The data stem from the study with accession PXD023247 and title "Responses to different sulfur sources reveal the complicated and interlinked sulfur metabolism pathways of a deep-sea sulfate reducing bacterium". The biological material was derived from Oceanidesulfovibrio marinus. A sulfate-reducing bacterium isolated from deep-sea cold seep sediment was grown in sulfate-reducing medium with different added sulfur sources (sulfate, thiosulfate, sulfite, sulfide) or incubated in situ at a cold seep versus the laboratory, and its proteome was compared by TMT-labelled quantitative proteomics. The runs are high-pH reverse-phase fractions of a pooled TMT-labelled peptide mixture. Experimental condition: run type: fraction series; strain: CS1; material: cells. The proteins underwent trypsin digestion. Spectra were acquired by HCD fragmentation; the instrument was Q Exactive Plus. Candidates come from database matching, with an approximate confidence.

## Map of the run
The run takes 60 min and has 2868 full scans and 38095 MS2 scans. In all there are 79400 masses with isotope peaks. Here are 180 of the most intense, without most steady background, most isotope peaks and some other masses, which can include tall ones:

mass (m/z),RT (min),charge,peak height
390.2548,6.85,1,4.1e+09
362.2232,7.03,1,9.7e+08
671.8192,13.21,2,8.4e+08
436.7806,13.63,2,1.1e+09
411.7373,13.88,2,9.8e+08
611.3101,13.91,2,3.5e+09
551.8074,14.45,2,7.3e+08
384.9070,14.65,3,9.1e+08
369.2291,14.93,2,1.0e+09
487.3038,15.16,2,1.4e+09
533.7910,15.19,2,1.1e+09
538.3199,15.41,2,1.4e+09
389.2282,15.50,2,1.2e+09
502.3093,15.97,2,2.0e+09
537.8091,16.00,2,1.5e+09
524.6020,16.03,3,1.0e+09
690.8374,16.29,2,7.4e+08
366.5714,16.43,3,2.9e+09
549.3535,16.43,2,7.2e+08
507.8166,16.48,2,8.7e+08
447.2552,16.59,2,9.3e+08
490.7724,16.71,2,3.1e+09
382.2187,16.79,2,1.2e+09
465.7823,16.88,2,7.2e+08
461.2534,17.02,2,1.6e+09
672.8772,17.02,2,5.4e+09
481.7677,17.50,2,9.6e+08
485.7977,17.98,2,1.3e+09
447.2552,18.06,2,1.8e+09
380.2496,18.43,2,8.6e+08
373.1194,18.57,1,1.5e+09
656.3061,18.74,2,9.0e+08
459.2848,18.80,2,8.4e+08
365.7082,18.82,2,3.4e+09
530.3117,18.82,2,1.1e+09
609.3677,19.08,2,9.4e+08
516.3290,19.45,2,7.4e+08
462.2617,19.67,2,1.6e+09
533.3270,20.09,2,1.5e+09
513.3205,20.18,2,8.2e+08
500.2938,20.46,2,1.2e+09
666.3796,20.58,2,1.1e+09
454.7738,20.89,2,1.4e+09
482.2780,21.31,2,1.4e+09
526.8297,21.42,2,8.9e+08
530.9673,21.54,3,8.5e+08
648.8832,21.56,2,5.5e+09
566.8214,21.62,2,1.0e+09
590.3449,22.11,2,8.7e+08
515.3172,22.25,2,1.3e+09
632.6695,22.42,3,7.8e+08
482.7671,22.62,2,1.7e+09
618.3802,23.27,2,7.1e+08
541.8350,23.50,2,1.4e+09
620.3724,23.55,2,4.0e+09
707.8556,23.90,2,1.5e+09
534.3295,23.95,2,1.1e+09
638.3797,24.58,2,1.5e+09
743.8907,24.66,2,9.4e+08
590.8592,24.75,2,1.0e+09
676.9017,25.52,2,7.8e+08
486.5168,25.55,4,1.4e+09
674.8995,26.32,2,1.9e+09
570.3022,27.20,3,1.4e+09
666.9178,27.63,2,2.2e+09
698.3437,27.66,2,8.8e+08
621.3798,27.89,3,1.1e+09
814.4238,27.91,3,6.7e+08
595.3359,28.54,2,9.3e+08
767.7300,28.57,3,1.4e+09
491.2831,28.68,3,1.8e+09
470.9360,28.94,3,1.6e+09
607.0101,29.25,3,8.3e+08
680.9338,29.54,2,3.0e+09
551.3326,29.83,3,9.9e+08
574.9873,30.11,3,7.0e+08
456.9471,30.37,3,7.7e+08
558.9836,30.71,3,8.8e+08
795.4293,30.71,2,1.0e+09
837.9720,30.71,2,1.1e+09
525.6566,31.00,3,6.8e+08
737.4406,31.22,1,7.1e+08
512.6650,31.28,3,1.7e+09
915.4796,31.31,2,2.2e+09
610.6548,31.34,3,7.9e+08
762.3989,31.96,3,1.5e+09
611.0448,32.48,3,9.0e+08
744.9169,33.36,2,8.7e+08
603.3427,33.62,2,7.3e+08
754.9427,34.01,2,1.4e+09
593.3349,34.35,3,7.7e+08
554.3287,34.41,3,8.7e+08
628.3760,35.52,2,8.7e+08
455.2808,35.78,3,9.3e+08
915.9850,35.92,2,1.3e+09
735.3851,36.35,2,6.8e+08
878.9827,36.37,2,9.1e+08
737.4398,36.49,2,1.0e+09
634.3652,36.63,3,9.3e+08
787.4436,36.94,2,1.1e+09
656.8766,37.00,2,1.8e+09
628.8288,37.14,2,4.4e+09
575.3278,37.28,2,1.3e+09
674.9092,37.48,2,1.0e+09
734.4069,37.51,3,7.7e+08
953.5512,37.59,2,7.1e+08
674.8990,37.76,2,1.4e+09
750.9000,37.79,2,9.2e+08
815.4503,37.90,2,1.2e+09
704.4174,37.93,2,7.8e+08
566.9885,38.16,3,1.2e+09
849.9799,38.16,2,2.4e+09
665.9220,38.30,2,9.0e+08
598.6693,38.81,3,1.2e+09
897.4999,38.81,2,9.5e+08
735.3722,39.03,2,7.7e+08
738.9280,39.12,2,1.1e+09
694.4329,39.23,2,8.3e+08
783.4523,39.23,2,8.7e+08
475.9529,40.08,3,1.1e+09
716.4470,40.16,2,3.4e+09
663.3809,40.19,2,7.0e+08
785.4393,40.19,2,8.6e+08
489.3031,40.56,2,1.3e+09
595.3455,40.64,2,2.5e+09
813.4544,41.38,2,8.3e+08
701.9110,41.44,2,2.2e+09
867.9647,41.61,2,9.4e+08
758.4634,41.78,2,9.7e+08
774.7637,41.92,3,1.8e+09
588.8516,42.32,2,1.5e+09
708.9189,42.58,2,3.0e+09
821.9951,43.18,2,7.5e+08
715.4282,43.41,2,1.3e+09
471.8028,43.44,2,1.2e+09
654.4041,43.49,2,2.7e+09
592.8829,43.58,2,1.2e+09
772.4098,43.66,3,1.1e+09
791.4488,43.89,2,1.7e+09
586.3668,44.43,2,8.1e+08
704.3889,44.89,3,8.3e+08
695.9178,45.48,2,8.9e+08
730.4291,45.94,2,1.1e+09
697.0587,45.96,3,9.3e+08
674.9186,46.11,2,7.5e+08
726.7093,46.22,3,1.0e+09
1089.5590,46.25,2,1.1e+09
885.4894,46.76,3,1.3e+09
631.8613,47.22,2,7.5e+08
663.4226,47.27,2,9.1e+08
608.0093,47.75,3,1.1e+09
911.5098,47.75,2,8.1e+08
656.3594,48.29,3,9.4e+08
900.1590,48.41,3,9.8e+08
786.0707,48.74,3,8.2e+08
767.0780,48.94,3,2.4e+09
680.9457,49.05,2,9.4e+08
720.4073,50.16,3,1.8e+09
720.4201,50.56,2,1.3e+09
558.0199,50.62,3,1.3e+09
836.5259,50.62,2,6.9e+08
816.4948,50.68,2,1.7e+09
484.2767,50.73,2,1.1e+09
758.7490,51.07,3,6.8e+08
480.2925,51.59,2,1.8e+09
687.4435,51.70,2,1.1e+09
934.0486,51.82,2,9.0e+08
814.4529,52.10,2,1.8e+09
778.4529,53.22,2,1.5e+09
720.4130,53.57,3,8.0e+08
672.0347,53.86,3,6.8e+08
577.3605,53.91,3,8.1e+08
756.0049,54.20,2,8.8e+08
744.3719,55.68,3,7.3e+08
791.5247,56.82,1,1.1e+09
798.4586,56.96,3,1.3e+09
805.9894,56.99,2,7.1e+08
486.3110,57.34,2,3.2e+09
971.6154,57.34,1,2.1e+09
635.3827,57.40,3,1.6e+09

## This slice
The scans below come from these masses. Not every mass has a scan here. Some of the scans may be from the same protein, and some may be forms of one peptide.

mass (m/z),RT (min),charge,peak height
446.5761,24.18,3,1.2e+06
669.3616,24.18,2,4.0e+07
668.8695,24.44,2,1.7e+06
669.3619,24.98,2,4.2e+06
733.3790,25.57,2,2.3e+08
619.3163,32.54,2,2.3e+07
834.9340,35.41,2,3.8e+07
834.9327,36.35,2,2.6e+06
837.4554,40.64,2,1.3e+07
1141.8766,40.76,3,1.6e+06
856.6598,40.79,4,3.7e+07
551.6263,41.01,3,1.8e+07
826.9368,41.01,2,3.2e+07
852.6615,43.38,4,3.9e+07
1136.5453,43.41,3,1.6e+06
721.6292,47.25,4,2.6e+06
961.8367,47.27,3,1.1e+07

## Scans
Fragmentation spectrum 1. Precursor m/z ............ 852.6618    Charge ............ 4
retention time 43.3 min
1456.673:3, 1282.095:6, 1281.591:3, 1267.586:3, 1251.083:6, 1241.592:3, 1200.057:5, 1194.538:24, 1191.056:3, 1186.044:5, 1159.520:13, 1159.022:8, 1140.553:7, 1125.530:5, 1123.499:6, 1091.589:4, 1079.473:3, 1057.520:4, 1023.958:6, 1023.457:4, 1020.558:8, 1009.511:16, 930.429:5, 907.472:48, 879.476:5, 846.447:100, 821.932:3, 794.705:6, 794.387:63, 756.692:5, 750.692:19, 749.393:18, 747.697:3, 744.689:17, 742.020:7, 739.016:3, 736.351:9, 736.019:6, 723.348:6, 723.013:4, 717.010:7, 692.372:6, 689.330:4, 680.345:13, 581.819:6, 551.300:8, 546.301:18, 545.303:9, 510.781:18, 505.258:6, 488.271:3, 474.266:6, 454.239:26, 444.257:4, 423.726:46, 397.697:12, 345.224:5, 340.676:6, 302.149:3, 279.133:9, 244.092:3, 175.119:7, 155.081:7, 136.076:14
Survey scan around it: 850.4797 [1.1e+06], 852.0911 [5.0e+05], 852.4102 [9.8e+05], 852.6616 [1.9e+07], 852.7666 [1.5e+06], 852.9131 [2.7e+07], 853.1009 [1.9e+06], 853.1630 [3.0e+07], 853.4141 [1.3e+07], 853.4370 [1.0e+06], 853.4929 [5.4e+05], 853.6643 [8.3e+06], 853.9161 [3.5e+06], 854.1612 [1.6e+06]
Suggested sequence: [TMT6plex]-GTYENLIAAAEGEHHENTTMYPGFAEVAR
Probability: 99%
From: Rubrerythrin (DQK91_18450, A0A6P1ZBI9)
Labelled peaks: 136.08 immonium Y, 155.08 int PG, 175.12 y1, 244.09 int EN, 302.15 int PGF, 345.22 y3, 423.73 y8^2+, 474.27 y4, 505.26 y9^2+, 545.30 y5, 551.30 b3, 680.35 b4, 689.33 b17^3+, 692.37 y6, 723.01 b18^3+, 723.35 b18^3+ M+1, 749.39 y7, 756.69 b19^3+, 794.39 b5, 846.45 y8, 879.48 a6, 907.47 b6, 930.43 y16^2+, 1009.51 y9, 1020.56 b7, 1023.46 y18^2+, 1023.96 y18^2+ M+1, 1079.47 y19-NH3^2+, 1091.59 b8, 1123.50 y20^2+, 1125.53 b19-H2O^2+, 1140.55 y10, 1159.02 y21^2+, 1159.52 y21^2+ M+1, 1191.06 b20-H2O^2+, 1194.54 y22^2+, 1200.06 b20^2+, 1241.59 y11, 1251.08 y23^2+, 1281.59 b21^2+, 1282.10 b21^2+ M+1

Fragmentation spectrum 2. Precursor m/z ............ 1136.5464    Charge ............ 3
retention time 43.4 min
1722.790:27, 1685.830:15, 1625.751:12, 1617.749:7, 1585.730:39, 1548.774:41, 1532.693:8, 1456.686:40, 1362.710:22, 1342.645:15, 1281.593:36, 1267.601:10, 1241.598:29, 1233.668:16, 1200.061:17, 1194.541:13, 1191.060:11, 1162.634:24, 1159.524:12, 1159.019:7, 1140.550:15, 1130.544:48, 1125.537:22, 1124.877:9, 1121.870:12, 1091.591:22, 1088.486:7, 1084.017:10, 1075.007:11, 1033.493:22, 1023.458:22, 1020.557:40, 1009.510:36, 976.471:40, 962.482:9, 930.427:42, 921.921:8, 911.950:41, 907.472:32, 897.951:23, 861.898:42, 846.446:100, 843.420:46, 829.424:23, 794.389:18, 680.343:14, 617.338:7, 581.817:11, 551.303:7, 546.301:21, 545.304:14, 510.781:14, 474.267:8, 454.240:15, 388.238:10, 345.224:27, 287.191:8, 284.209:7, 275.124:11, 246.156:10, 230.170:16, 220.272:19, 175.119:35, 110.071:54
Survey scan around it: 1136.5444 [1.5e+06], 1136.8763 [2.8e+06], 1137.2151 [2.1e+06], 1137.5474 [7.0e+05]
The same neutral mass as scan 1, at another charge and at about the same time. Shared peaks include scan 1's y8, y9, y10, y11, y16^2+, y18^2+, y21^2+ and y22^2+.
Suggested sequence: [TMT6plex]-GTYENLIAAAEGEHHENTTMYPGFAEVAR
Probability: 99%
From: Rubrerythrin (DQK91_18450, A0A6P1ZBI9)
Labelled peaks: 110.07 immonium H, 175.12 y1, 230.17 intact tag, 246.16 y2, 275.12 int HH, 287.19 b1, 345.22 y3, 388.24 b2, 474.27 y4, 545.30 y5, 551.30 b3, 680.34 b4, 794.39 b5, 829.42 y8-NH3, 843.42 b14^2+, 846.45 y8, 861.90 y15^2+, 907.47 b6, 911.95 b15^2+, 921.92 y16-NH3^2+, 930.43 y16^2+, 976.47 b16^2+, 1009.51 y9, 1020.56 b7, 1023.46 y18^2+, 1033.49 b17^2+, 1075.01 b18-H2O^2+, 1084.02 b18^2+, 1091.59 b8, 1125.54 b19-H2O^2+, 1130.54 parent-H2O^3+, 1140.55 y10, 1159.02 y21^2+, 1159.52 y21^2+ M+1, 1162.63 b9, 1191.06 b20-H2O^2+, 1194.54 y22^2+, 1200.06 b20^2+, 1233.67 b10, 1241.60 y11, 1281.59 b21^2+, 1342.65 y12, 1362.71 b11, 1456.69 y13, 1548.77 b13, 1585.73 y14, 1685.83 b14, 1722.79 y15

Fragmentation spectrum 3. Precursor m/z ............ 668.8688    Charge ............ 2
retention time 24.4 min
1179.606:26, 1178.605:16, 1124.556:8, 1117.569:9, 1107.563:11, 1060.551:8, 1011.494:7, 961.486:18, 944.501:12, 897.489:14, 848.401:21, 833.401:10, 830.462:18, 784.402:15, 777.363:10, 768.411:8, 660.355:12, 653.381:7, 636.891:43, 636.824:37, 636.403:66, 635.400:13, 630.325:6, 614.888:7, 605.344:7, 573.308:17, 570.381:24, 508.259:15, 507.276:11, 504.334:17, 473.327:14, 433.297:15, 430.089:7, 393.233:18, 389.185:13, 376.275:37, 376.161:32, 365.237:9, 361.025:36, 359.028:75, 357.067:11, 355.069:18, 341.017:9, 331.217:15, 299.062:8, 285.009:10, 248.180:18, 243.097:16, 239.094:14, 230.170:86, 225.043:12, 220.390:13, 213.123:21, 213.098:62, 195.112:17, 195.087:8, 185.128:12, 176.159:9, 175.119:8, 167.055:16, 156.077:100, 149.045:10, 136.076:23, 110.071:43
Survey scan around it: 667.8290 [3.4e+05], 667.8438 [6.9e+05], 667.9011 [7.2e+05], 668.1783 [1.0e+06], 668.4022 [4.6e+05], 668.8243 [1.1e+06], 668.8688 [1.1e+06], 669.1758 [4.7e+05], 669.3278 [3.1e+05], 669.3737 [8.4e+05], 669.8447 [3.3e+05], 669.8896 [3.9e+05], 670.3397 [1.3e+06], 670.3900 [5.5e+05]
Suggested sequence: [TMT6plex]-YNYYAGK[TMT6plex]
Probability: 90%
From: Rubrerythrin (DQK91_18450, A0A6P1ZBI9)
Labelled peaks: 136.08 immonium Y, 230.17 intact tag, 365.24 a1, 376.28 y1, 393.23 b1, 433.30 y2, 504.33 y3, 507.28 b2, 660.36 parent-NH3^2+, 830.46 y5, 833.40 b4, 944.50 y6

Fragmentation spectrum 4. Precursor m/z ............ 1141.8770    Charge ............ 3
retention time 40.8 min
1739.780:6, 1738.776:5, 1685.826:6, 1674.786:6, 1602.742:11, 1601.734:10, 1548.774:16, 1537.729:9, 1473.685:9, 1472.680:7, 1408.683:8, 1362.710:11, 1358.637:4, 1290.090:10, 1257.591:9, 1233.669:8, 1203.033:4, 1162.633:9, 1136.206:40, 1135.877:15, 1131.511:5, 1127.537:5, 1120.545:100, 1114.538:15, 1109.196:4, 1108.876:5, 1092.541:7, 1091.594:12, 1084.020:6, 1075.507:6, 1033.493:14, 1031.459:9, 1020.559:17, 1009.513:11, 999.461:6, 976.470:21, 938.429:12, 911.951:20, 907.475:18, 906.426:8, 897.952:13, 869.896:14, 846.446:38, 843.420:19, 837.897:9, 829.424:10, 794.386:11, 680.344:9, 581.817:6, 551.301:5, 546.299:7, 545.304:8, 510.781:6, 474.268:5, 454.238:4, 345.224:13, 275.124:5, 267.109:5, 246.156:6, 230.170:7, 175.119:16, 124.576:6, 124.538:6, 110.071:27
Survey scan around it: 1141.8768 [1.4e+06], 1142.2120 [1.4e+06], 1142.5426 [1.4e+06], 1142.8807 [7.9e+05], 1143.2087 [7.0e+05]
Against scan 1, this peptide measures about 15.99 Da heavier. The peaks in common include scan 1's b7, b8, y1, y3, y4, y5, y8 and y9. Moved by the same mass, divided by the ion's charge: that scan's y11 to 1257.59, y16^2+ to 938.43, y18^2+ to 1031.46, y20^2+ to 1131.51.
Suggested sequence: [TMT6plex]-GTYENLIAAAEGEHHENTTM[Oxidation]YPGFAEVAR
Probability: 99%
From: Rubrerythrin (DQK91_18450, A0A6P1ZBI9)
Labelled peaks: 110.07 immonium H, 175.12 y1, 230.17 intact tag, 246.16 y2, 267.11 int EH, 275.12 int HH, 345.22 y3, 474.27 y4, 545.30 y5, 551.30 b3, 680.34 b4, 794.39 b5, 829.42 y8-NH3, 837.90 y15-CH4SO^2+, 843.42 b14^2+, 846.45 y8, 869.90 y15^2+, 906.43 y16-CH4SO^2+, 907.48 b6, 911.95 b15^2+, 938.43 y16^2+, 976.47 b16^2+, 999.46 y18-CH4SO^2+, 1009.51 y9, 1020.56 b7, 1031.46 y18^2+, 1033.49 b17^2+, 1075.51 b18-NH3^2+, 1084.02 b18^2+, 1091.59 b8, 1092.54 y10-CH4SO, 1120.55 parent-CH4SO^3+, 1131.51 y20^2+, 1135.88 parent-H2O^3+, 1136.21 parent-NH3^3+, 1162.63 b9, 1233.67 b10, 1257.59 y11, 1358.64 y12, 1362.71 b11, 1408.68 y13-CH4SO, 1472.68 y13, 1473.69 y13 M+1, 1537.73 y14-CH4SO, 1548.77 b13, 1601.73 y14, 1602.74 y14 M+1, 1674.79 y15-CH4SO, 1685.83 b14, 1738.78 y15, 1739.78 y15 M+1

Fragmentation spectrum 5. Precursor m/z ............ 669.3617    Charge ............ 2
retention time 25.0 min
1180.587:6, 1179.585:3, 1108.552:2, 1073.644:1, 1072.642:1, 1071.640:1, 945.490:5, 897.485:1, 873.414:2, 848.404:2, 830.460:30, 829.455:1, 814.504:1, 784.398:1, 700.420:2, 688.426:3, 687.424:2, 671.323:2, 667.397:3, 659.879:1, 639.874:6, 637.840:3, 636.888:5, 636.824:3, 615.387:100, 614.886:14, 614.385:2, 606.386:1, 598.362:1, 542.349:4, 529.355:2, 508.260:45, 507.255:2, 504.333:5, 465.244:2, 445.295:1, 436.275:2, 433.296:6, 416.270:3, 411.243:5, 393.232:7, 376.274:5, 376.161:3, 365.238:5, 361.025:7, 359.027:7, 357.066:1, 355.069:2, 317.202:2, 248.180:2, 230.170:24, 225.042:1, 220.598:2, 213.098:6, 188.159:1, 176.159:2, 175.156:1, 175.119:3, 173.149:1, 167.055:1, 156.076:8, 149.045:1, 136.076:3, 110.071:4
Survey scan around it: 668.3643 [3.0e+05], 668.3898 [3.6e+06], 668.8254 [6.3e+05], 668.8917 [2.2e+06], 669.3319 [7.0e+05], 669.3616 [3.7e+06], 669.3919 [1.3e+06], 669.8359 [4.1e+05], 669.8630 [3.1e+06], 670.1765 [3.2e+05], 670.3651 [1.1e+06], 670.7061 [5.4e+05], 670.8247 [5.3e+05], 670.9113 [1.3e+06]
Against scan 3, the neutral mass is about 0.99 Da heavier. The peaks in common include scan 3's b1, y1, y2, y3 and y5. Shifted by that mass: scan 3's b2 to 508.26, y6 to 945.49.
Suggested sequence: [TMT6plex]-YN[Deamidated]YYAGK[TMT6plex]
Probability: 99%
From: Rubrerythrin (DQK91_18450, A0A6P1ZBI9)
Labelled peaks: 136.08 immonium Y, 230.17 intact tag, 365.24 a1, 376.27 y1, 393.23 b1, 416.27 y2-NH3, 433.30 y2, 504.33 y3, 508.26 b2, 667.40 y4, 671.32 b3, 830.46 y5, 945.49 y6

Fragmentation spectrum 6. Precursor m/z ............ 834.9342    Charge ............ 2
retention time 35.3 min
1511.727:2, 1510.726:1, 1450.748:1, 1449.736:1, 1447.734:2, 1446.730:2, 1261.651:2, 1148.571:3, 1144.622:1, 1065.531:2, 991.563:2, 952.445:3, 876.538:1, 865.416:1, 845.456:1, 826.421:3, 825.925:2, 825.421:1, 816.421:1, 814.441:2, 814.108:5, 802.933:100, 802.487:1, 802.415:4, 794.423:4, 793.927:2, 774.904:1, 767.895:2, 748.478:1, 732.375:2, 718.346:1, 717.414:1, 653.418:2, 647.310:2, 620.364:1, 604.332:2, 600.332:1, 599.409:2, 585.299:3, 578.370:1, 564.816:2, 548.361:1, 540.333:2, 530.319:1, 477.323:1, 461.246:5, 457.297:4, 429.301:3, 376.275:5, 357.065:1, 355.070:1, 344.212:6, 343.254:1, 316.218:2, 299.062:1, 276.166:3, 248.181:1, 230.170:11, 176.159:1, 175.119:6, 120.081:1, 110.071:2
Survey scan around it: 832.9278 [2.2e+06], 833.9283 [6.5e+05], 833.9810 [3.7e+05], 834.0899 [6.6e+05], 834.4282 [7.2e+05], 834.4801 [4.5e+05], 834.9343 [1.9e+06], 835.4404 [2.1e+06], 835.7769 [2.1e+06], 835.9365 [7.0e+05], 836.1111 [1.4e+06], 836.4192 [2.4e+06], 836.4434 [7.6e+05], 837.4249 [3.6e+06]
Suggested sequence: [TMT6plex]-NLM[Oxidation]ISFAGESQAR
Probability: 99%
From: Rubrerythrin (DQK91_18450, A0A6P1ZBI9)
Labelled peaks: 120.08 immonium F, 175.12 y1, 230.17 intact tag, 316.22 a1, 344.21 b1, 429.30 a2, 457.30 b2, 461.25 y4, 540.33 b3-CH4SO, 604.33 b3, 647.31 y6, 653.42 b4-CH4SO, 717.41 b4, 718.35 y7, 802.93 parent-CH4SO^2+, 825.93 parent-H2O^2+, 826.42 parent-NH3^2+, 865.42 y8, 952.45 y9, 1065.53 y10, 1144.62 b9-CH4SO, 1148.57 y11-CH4SO, 1261.65 y12-CH4SO
Further peaks fit a co-eluting peptide: [TMT6plex]-ASM[Oxidation]DEIAQTIAHDQGLTTK[TMT6plex], charge 3, m/z 835.44; its peaks: 376.28 y1, 477.32 y2, 578.37 y3, 748.48 y5, 876.54 y6, 991.56 y7

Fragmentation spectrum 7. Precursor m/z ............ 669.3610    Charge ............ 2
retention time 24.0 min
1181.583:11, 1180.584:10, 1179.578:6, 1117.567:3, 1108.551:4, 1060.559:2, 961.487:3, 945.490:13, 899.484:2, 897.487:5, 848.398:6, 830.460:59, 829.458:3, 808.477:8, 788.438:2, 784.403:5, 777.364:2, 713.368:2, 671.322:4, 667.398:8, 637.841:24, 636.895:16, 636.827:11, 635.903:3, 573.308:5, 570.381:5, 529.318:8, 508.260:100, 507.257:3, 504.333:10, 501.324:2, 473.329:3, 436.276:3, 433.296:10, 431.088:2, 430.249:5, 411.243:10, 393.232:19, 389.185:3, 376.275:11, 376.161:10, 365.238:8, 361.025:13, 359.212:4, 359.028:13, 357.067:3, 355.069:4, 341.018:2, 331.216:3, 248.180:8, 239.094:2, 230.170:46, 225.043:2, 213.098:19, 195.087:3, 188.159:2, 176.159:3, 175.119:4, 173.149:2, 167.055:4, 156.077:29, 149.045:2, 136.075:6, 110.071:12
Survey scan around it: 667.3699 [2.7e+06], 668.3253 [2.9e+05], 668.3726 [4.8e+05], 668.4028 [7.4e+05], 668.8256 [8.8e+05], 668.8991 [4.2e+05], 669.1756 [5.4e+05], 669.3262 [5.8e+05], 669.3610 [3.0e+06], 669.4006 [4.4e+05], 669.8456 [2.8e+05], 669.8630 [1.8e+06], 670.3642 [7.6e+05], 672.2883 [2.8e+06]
The same precursor as scan 5. Recurring here: scan 5's b2, b3, y1, y2, y3, y4, y5 and y6.
Suggested sequence: [TMT6plex]-YN[Deamidated]YYAGK[TMT6plex]
Probability: 99%
From: Rubrerythrin (DQK91_18450, A0A6P1ZBI9)
Labelled peaks: 136.08 immonium Y, 230.17 intact tag, 365.24 a1, 376.28 y1, 393.23 b1, 433.30 y2, 504.33 y3, 508.26 b2, 667.40 y4, 671.32 b3, 830.46 y5, 945.49 y6

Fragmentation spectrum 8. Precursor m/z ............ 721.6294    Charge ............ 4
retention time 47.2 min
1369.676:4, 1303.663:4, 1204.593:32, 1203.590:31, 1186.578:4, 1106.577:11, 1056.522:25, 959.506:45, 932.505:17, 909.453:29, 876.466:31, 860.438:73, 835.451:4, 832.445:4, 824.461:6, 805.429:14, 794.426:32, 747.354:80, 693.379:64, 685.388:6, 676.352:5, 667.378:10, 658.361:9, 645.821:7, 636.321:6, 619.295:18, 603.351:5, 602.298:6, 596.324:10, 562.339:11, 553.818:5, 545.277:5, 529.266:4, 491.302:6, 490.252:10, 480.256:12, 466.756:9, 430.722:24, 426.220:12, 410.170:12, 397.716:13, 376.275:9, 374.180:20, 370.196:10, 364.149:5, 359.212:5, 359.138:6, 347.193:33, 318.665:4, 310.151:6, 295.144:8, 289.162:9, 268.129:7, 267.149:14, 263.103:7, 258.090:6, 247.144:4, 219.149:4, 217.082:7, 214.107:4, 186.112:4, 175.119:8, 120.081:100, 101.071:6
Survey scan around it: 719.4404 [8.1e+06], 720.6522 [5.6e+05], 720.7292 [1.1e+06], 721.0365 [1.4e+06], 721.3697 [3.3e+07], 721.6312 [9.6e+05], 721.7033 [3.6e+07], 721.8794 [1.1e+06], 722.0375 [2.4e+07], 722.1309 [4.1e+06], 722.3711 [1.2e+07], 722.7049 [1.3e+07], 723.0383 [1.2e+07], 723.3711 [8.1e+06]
Suggested sequence: [TMT6plex]-AK[TMT6plex]DEGFVQISNIFNETAEQER
Probability: 90%
From: Rubrerythrin (DQK91_18450, A0A6P1ZBI9)
Labelled peaks: 101.07 immonium Q, 120.08 immonium F, 175.12 y1, 553.82 b6^2+, 603.35 b7^2+, 667.38 b8^2+, 824.46 b11^2+

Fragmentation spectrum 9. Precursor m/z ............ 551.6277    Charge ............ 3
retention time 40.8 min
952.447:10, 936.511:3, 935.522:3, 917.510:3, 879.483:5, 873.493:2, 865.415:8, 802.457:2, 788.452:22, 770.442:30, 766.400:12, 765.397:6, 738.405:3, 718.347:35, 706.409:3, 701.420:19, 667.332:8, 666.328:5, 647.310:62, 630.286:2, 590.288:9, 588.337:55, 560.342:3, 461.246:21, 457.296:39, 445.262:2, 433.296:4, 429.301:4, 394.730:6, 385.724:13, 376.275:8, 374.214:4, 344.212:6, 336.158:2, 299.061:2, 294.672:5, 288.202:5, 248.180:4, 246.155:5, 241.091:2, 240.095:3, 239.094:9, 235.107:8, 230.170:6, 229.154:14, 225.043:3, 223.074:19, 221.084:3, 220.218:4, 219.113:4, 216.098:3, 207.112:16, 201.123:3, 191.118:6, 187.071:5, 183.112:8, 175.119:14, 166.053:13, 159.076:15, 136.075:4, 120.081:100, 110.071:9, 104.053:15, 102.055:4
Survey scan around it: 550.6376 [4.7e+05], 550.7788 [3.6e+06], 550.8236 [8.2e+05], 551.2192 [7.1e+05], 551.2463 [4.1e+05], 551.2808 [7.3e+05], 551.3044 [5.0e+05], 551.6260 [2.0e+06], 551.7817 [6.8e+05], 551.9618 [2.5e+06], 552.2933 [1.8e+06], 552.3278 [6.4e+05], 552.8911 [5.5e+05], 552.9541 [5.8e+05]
Against scan 6, this peptide measures about 15.99 Da lighter. The peaks in common include scan 6's b1, b2, y1, y4, y6, y7, y8 and y9. Moved by the same mass: that scan's b3 to 588.34, b4 to 701.42.
Suggested sequence: [TMT6plex]-NLMISFAGESQAR
Probability: 99%
From: Rubrerythrin (DQK91_18450, A0A6P1ZBI9)
Labelled peaks: 102.06 immonium E, 104.05 immonium M, 120.08 immonium F, 159.08 int GE-CO, 175.12 y1, 183.11 int IS-H2O, 187.07 int GE, 191.12 int FA-CO, 201.12 int IS, 207.11 int SF-CO, 216.10 int SQ, 219.11 int FA, 230.17 intact tag, 235.11 int SF, 246.16 y2, 344.21 b1, 374.21 y3, 429.30 a2, 457.30 b2, 461.25 y4, 560.34 a3, 588.34 b3, 590.29 y5, 630.29 y6-NH3, 647.31 y6, 701.42 b4, 718.35 y7, 770.44 b5-H2O, 788.45 b5, 865.42 y8, 917.51 b6-H2O, 935.52 b6, 952.45 y9

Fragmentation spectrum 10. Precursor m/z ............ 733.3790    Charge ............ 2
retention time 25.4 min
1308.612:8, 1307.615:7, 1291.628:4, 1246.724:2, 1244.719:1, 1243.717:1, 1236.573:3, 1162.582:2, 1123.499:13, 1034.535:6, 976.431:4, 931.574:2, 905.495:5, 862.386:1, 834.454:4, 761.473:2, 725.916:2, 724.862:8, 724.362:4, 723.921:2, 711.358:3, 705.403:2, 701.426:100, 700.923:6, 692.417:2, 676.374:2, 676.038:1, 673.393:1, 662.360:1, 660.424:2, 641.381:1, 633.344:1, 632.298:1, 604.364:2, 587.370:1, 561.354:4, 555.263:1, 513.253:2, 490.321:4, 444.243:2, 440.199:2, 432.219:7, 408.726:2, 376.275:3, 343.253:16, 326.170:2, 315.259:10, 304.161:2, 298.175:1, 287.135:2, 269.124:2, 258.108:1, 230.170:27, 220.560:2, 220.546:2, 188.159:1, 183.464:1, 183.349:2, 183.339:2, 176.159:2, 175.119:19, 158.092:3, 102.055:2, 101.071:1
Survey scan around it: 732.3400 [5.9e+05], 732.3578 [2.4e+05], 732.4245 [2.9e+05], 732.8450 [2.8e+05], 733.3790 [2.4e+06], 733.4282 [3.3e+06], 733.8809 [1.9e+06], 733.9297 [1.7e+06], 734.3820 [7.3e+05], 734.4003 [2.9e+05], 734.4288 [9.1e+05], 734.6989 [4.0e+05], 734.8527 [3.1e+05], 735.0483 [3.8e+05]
Suggested sequence: [TMT6plex]-IFNETAEQER
Probability: 99%
From: Rubrerythrin (DQK91_18450, A0A6P1ZBI9)
Labelled peaks: 101.07 immonium Q, 102.06 immonium E, 158.09 y1-NH3, 175.12 y1, 230.17 intact tag, 287.14 y2-NH3, 304.16 y2, 315.26 a1, 343.25 b1, 432.22 y3, 490.32 b2, 604.36 b3, 632.30 y5, 724.86 parent-NH3^2+, 834.45 b5, 862.39 y7, 905.50 b6, 976.43 y8, 1034.54 b7, 1123.50 y9, 1162.58 b8, 1291.63 b9

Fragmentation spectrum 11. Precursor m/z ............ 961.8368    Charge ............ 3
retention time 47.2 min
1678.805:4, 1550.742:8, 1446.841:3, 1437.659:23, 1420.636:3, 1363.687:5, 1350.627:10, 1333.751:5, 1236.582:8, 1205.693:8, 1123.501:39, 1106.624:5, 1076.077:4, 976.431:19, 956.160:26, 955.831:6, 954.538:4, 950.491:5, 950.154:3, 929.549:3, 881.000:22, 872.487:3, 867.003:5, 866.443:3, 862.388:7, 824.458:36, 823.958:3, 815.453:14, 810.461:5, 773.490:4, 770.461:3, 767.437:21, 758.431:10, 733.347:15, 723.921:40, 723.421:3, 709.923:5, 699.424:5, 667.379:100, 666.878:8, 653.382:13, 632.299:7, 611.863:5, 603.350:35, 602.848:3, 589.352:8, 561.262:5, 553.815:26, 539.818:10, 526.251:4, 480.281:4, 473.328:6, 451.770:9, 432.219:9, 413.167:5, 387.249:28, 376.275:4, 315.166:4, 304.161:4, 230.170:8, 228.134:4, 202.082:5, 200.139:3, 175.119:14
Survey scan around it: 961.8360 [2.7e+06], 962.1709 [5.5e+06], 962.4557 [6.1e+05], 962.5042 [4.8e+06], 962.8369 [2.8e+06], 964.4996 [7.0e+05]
Same neutral mass as scan 8, at another charge and at about the same time. Recurring here: that scan's b6^2+, b7^2+, b8^2+, b11^2+ and y1.
Suggested sequence: [TMT6plex]-AK[TMT6plex]DEGFVQISNIFNETAEQER
Probability: 99%
From: Rubrerythrin (DQK91_18450, A0A6P1ZBI9)
Labelled peaks: 175.12 y1, 200.14 int VQ-CO, 202.08 int SN, 228.13 int VQ, 230.17 intact tag, 304.16 y2, 315.17 int ISN, 387.25 b3^2+, 432.22 y3, 451.77 b4^2+, 480.28 b5^2+, 553.82 b6^2+, 561.26 y4, 603.35 b7^2+, 632.30 y5, 667.38 b8^2+, 723.92 b9^2+, 733.35 y6, 758.43 b10-H2O^2+, 767.44 b10^2+, 773.49 b3, 815.45 b11-H2O^2+, 824.46 b11^2+, 862.39 y7, 872.49 b12-NH3^2+, 881.00 b12^2+, 954.54 b13^2+, 955.83 parent-H2O^3+, 956.16 parent-NH3^3+, 976.43 y8, 1076.08 b15^2+, 1106.62 b6, 1123.50 y9, 1205.69 b7, 1236.58 y10, 1333.75 b8, 1350.63 y11, 1420.64 y12-NH3, 1437.66 y12, 1446.84 b9, 1550.74 y13, 1678.81 y14

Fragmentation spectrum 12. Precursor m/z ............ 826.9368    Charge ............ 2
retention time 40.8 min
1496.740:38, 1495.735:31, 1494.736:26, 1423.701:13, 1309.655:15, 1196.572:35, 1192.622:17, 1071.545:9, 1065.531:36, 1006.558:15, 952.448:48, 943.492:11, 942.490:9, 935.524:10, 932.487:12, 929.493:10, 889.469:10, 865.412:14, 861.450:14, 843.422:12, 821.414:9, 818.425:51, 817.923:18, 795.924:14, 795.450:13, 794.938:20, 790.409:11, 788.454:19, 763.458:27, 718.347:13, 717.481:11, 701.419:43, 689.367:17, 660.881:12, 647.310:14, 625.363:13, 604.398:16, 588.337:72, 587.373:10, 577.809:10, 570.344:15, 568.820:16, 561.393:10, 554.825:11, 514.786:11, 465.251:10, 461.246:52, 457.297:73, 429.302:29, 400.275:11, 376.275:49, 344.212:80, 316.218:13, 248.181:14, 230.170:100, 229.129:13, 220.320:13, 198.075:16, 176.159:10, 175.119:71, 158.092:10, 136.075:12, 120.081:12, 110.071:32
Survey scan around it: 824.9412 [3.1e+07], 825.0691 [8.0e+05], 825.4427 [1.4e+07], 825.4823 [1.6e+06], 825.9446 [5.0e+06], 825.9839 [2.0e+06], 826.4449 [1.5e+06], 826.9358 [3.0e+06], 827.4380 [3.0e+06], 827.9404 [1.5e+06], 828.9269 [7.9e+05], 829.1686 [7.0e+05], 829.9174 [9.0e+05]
Same neutral mass as scan 9, in a different charge state and at about the same time. Shared peaks include scan 9's b5, b6, y1, y4, y6, y7, y8 and y9.
Suggested sequence: [TMT6plex]-NLMISFAGESQAR
Probability: 99%
From: Rubrerythrin (DQK91_18450, A0A6P1ZBI9)
Labelled peaks: 120.08 immonium F, 158.09 y1-NH3, 175.12 y1, 229.13 y2-NH3, 230.17 intact tag, 316.22 a1, 344.21 b1, 429.30 a2, 457.30 b2, 461.25 y4, 588.34 b3, 647.31 y6, 701.42 b4, 718.35 y7, 788.45 b5, 817.92 parent-H2O^2+, 818.43 parent-NH3^2+, 865.41 y8, 935.52 b6, 952.45 y9, 1006.56 b7, 1065.53 y10, 1192.62 b9, 1196.57 y11, 1309.66 y12

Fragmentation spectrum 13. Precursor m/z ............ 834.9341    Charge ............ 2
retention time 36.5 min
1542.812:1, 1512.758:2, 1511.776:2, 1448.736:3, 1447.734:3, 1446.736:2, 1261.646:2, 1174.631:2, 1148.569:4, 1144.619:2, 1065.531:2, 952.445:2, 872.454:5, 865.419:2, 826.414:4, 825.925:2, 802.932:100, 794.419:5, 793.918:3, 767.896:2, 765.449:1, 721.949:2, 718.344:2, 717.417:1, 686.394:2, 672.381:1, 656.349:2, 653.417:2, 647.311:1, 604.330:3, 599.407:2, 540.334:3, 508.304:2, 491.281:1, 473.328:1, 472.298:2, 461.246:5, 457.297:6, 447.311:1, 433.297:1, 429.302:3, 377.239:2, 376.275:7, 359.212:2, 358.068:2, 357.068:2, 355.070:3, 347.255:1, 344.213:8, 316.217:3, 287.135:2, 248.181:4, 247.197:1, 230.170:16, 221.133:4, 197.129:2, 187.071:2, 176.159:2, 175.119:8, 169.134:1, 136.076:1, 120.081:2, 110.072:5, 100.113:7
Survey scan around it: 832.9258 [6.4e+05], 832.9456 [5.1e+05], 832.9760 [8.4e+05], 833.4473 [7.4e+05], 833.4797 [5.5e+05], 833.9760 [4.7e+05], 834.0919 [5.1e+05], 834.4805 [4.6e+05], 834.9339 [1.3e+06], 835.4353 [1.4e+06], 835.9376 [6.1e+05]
The same precursor as scan 6. Recurring here: that scan's b4, y1, y4, y6, y7, y8, y9 and y10.
Suggested sequence: [TMT6plex]-NLM[Oxidation]ISFAGESQAR
Probability: 99%
From: Rubrerythrin (DQK91_18450, A0A6P1ZBI9)
Labelled peaks: 120.08 immonium F, 175.12 y1, 230.17 intact tag, 316.22 a1, 344.21 b1, 429.30 a2, 457.30 b2, 461.25 y4, 540.33 b3-CH4SO, 604.33 b3, 647.31 y6, 653.42 b4-CH4SO, 717.42 b4, 718.34 y7, 802.93 parent-CH4SO^2+, 825.93 parent-H2O^2+, 826.41 parent-NH3^2+, 865.42 y8, 952.45 y9, 1065.53 y10, 1144.62 b9-CH4SO, 1148.57 y11-CH4SO, 1261.65 y12-CH4SO

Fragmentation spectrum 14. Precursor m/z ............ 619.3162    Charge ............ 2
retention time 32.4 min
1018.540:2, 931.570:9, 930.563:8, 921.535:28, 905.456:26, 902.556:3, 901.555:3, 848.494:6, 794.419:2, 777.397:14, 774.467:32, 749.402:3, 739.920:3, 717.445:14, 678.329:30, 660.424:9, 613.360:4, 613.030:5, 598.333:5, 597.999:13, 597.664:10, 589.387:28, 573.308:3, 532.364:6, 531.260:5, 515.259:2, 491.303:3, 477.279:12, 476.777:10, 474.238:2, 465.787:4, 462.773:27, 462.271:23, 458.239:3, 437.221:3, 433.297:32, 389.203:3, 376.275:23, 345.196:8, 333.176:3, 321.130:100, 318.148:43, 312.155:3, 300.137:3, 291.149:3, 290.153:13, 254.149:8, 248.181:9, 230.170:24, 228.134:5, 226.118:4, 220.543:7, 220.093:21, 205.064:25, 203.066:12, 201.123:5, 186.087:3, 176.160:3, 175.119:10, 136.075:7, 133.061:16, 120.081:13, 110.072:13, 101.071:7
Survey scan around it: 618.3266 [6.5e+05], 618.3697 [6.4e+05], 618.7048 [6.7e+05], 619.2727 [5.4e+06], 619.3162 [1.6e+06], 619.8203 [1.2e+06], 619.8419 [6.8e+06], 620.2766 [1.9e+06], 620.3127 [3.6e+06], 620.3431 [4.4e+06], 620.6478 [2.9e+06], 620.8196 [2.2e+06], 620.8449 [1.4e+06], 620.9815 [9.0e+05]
Suggested sequence: [TMT6plex]-DEGFVQISN
Probability: 99%
From: Rubrerythrin (DQK91_18450, A0A6P1ZBI9)
Labelled peaks: 101.07 immonium Q, 120.08 immonium F, 133.06 y1, 203.07 y2-NH3, 220.09 y2, 230.17 intact tag, 333.18 y3, 345.20 b1, 474.24 b2, 531.26 b3, 678.33 b4, 749.40 a5, 777.40 b5, 905.46 b6, 1018.54 b7

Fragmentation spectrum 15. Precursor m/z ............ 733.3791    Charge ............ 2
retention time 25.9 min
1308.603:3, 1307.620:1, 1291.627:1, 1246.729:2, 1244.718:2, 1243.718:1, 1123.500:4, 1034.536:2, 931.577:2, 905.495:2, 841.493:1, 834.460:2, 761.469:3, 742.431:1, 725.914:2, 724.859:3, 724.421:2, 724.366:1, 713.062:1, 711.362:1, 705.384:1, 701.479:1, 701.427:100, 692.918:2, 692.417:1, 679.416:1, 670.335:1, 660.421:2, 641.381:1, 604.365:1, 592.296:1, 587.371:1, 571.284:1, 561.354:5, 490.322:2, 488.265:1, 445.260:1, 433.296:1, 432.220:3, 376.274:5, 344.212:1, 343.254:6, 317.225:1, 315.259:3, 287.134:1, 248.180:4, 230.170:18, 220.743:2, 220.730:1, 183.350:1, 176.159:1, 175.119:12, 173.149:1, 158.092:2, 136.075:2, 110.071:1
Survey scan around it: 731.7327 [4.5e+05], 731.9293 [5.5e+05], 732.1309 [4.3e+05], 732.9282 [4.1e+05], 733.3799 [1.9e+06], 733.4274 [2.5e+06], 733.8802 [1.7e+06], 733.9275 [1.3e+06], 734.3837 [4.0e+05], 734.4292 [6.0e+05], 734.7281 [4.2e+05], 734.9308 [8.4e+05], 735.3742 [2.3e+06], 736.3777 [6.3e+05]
Same precursor as scan 10. Recurring here: that scan's b3, b5, b6, b7, b9, y1, y3 and y9.
Suggested sequence: [TMT6plex]-IFNETAEQER
Probability: 99%
From: Rubrerythrin (DQK91_18450, A0A6P1ZBI9)
Labelled peaks: 158.09 y1-NH3, 175.12 y1, 230.17 intact tag, 287.13 y2-NH3, 315.26 a1, 343.25 b1, 432.22 y3, 490.32 b2, 604.37 b3, 724.37 parent-H2O^2+, 724.86 parent-NH3^2+, 834.46 b5, 905.50 b6, 1034.54 b7, 1123.50 y9, 1291.63 b9

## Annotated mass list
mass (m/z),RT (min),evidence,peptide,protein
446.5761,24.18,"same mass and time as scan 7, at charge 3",[TMT6plex]-YN[Deamidated]YYAGK[TMT6plex],Rubrerythrin (A0A6P1ZBI9)
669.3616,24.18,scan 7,[TMT6plex]-YN[Deamidated]YYAGK[TMT6plex],Rubrerythrin (A0A6P1ZBI9)
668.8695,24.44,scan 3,[TMT6plex]-YNYYAGK[TMT6plex],Rubrerythrin (A0A6P1ZBI9)
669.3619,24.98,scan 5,[TMT6plex]-YN[Deamidated]YYAGK[TMT6plex],Rubrerythrin (A0A6P1ZBI9)
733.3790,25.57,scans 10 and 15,[TMT6plex]-IFNETAEQER,Rubrerythrin (A0A6P1ZBI9)
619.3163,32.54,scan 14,[TMT6plex]-DEGFVQISN,Rubrerythrin (A0A6P1ZBI9)
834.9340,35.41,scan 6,[TMT6plex]-NLM[Oxidation]ISFAGESQAR,Rubrerythrin (A0A6P1ZBI9)
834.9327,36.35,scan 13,[TMT6plex]-NLM[Oxidation]ISFAGESQAR,Rubrerythrin (A0A6P1ZBI9)
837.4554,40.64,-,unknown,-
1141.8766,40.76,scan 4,[TMT6plex]-GTYENLIAAAEGEHHENTTM[Oxidation]YPGFAEVAR,Rubrerythrin (A0A6P1ZBI9)
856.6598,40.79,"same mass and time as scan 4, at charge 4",[TMT6plex]-GTYENLIAAAEGEHHENTTM[Oxidation]YPGFAEVAR,Rubrerythrin (A0A6P1ZBI9)
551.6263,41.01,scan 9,[TMT6plex]-NLMISFAGESQAR,Rubrerythrin (A0A6P1ZBI9)
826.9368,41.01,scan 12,[TMT6plex]-NLMISFAGESQAR,Rubrerythrin (A0A6P1ZBI9)
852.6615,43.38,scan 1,[TMT6plex]-GTYENLIAAAEGEHHENTTMYPGFAEVAR,Rubrerythrin (A0A6P1ZBI9)
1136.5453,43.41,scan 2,[TMT6plex]-GTYENLIAAAEGEHHENTTMYPGFAEVAR,Rubrerythrin (A0A6P1ZBI9)
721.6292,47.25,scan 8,[TMT6plex]-AK[TMT6plex]DEGFVQISNIFNETAEQER,Rubrerythrin (A0A6P1ZBI9)
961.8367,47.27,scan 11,[TMT6plex]-AK[TMT6plex]DEGFVQISNIFNETAEQER,Rubrerythrin (A0A6P1ZBI9)

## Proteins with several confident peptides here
- Scans 1, 2, 3, 4, 5, 6, 7, 8, 9, 10, 11, 12, 13, 14 and 15: 6 peptides of Rubrerythrin (DQK91_18450, A0A6P1ZBI9). These scans cover residues 15-27, 30-57 and 85-113 of its 194 residues.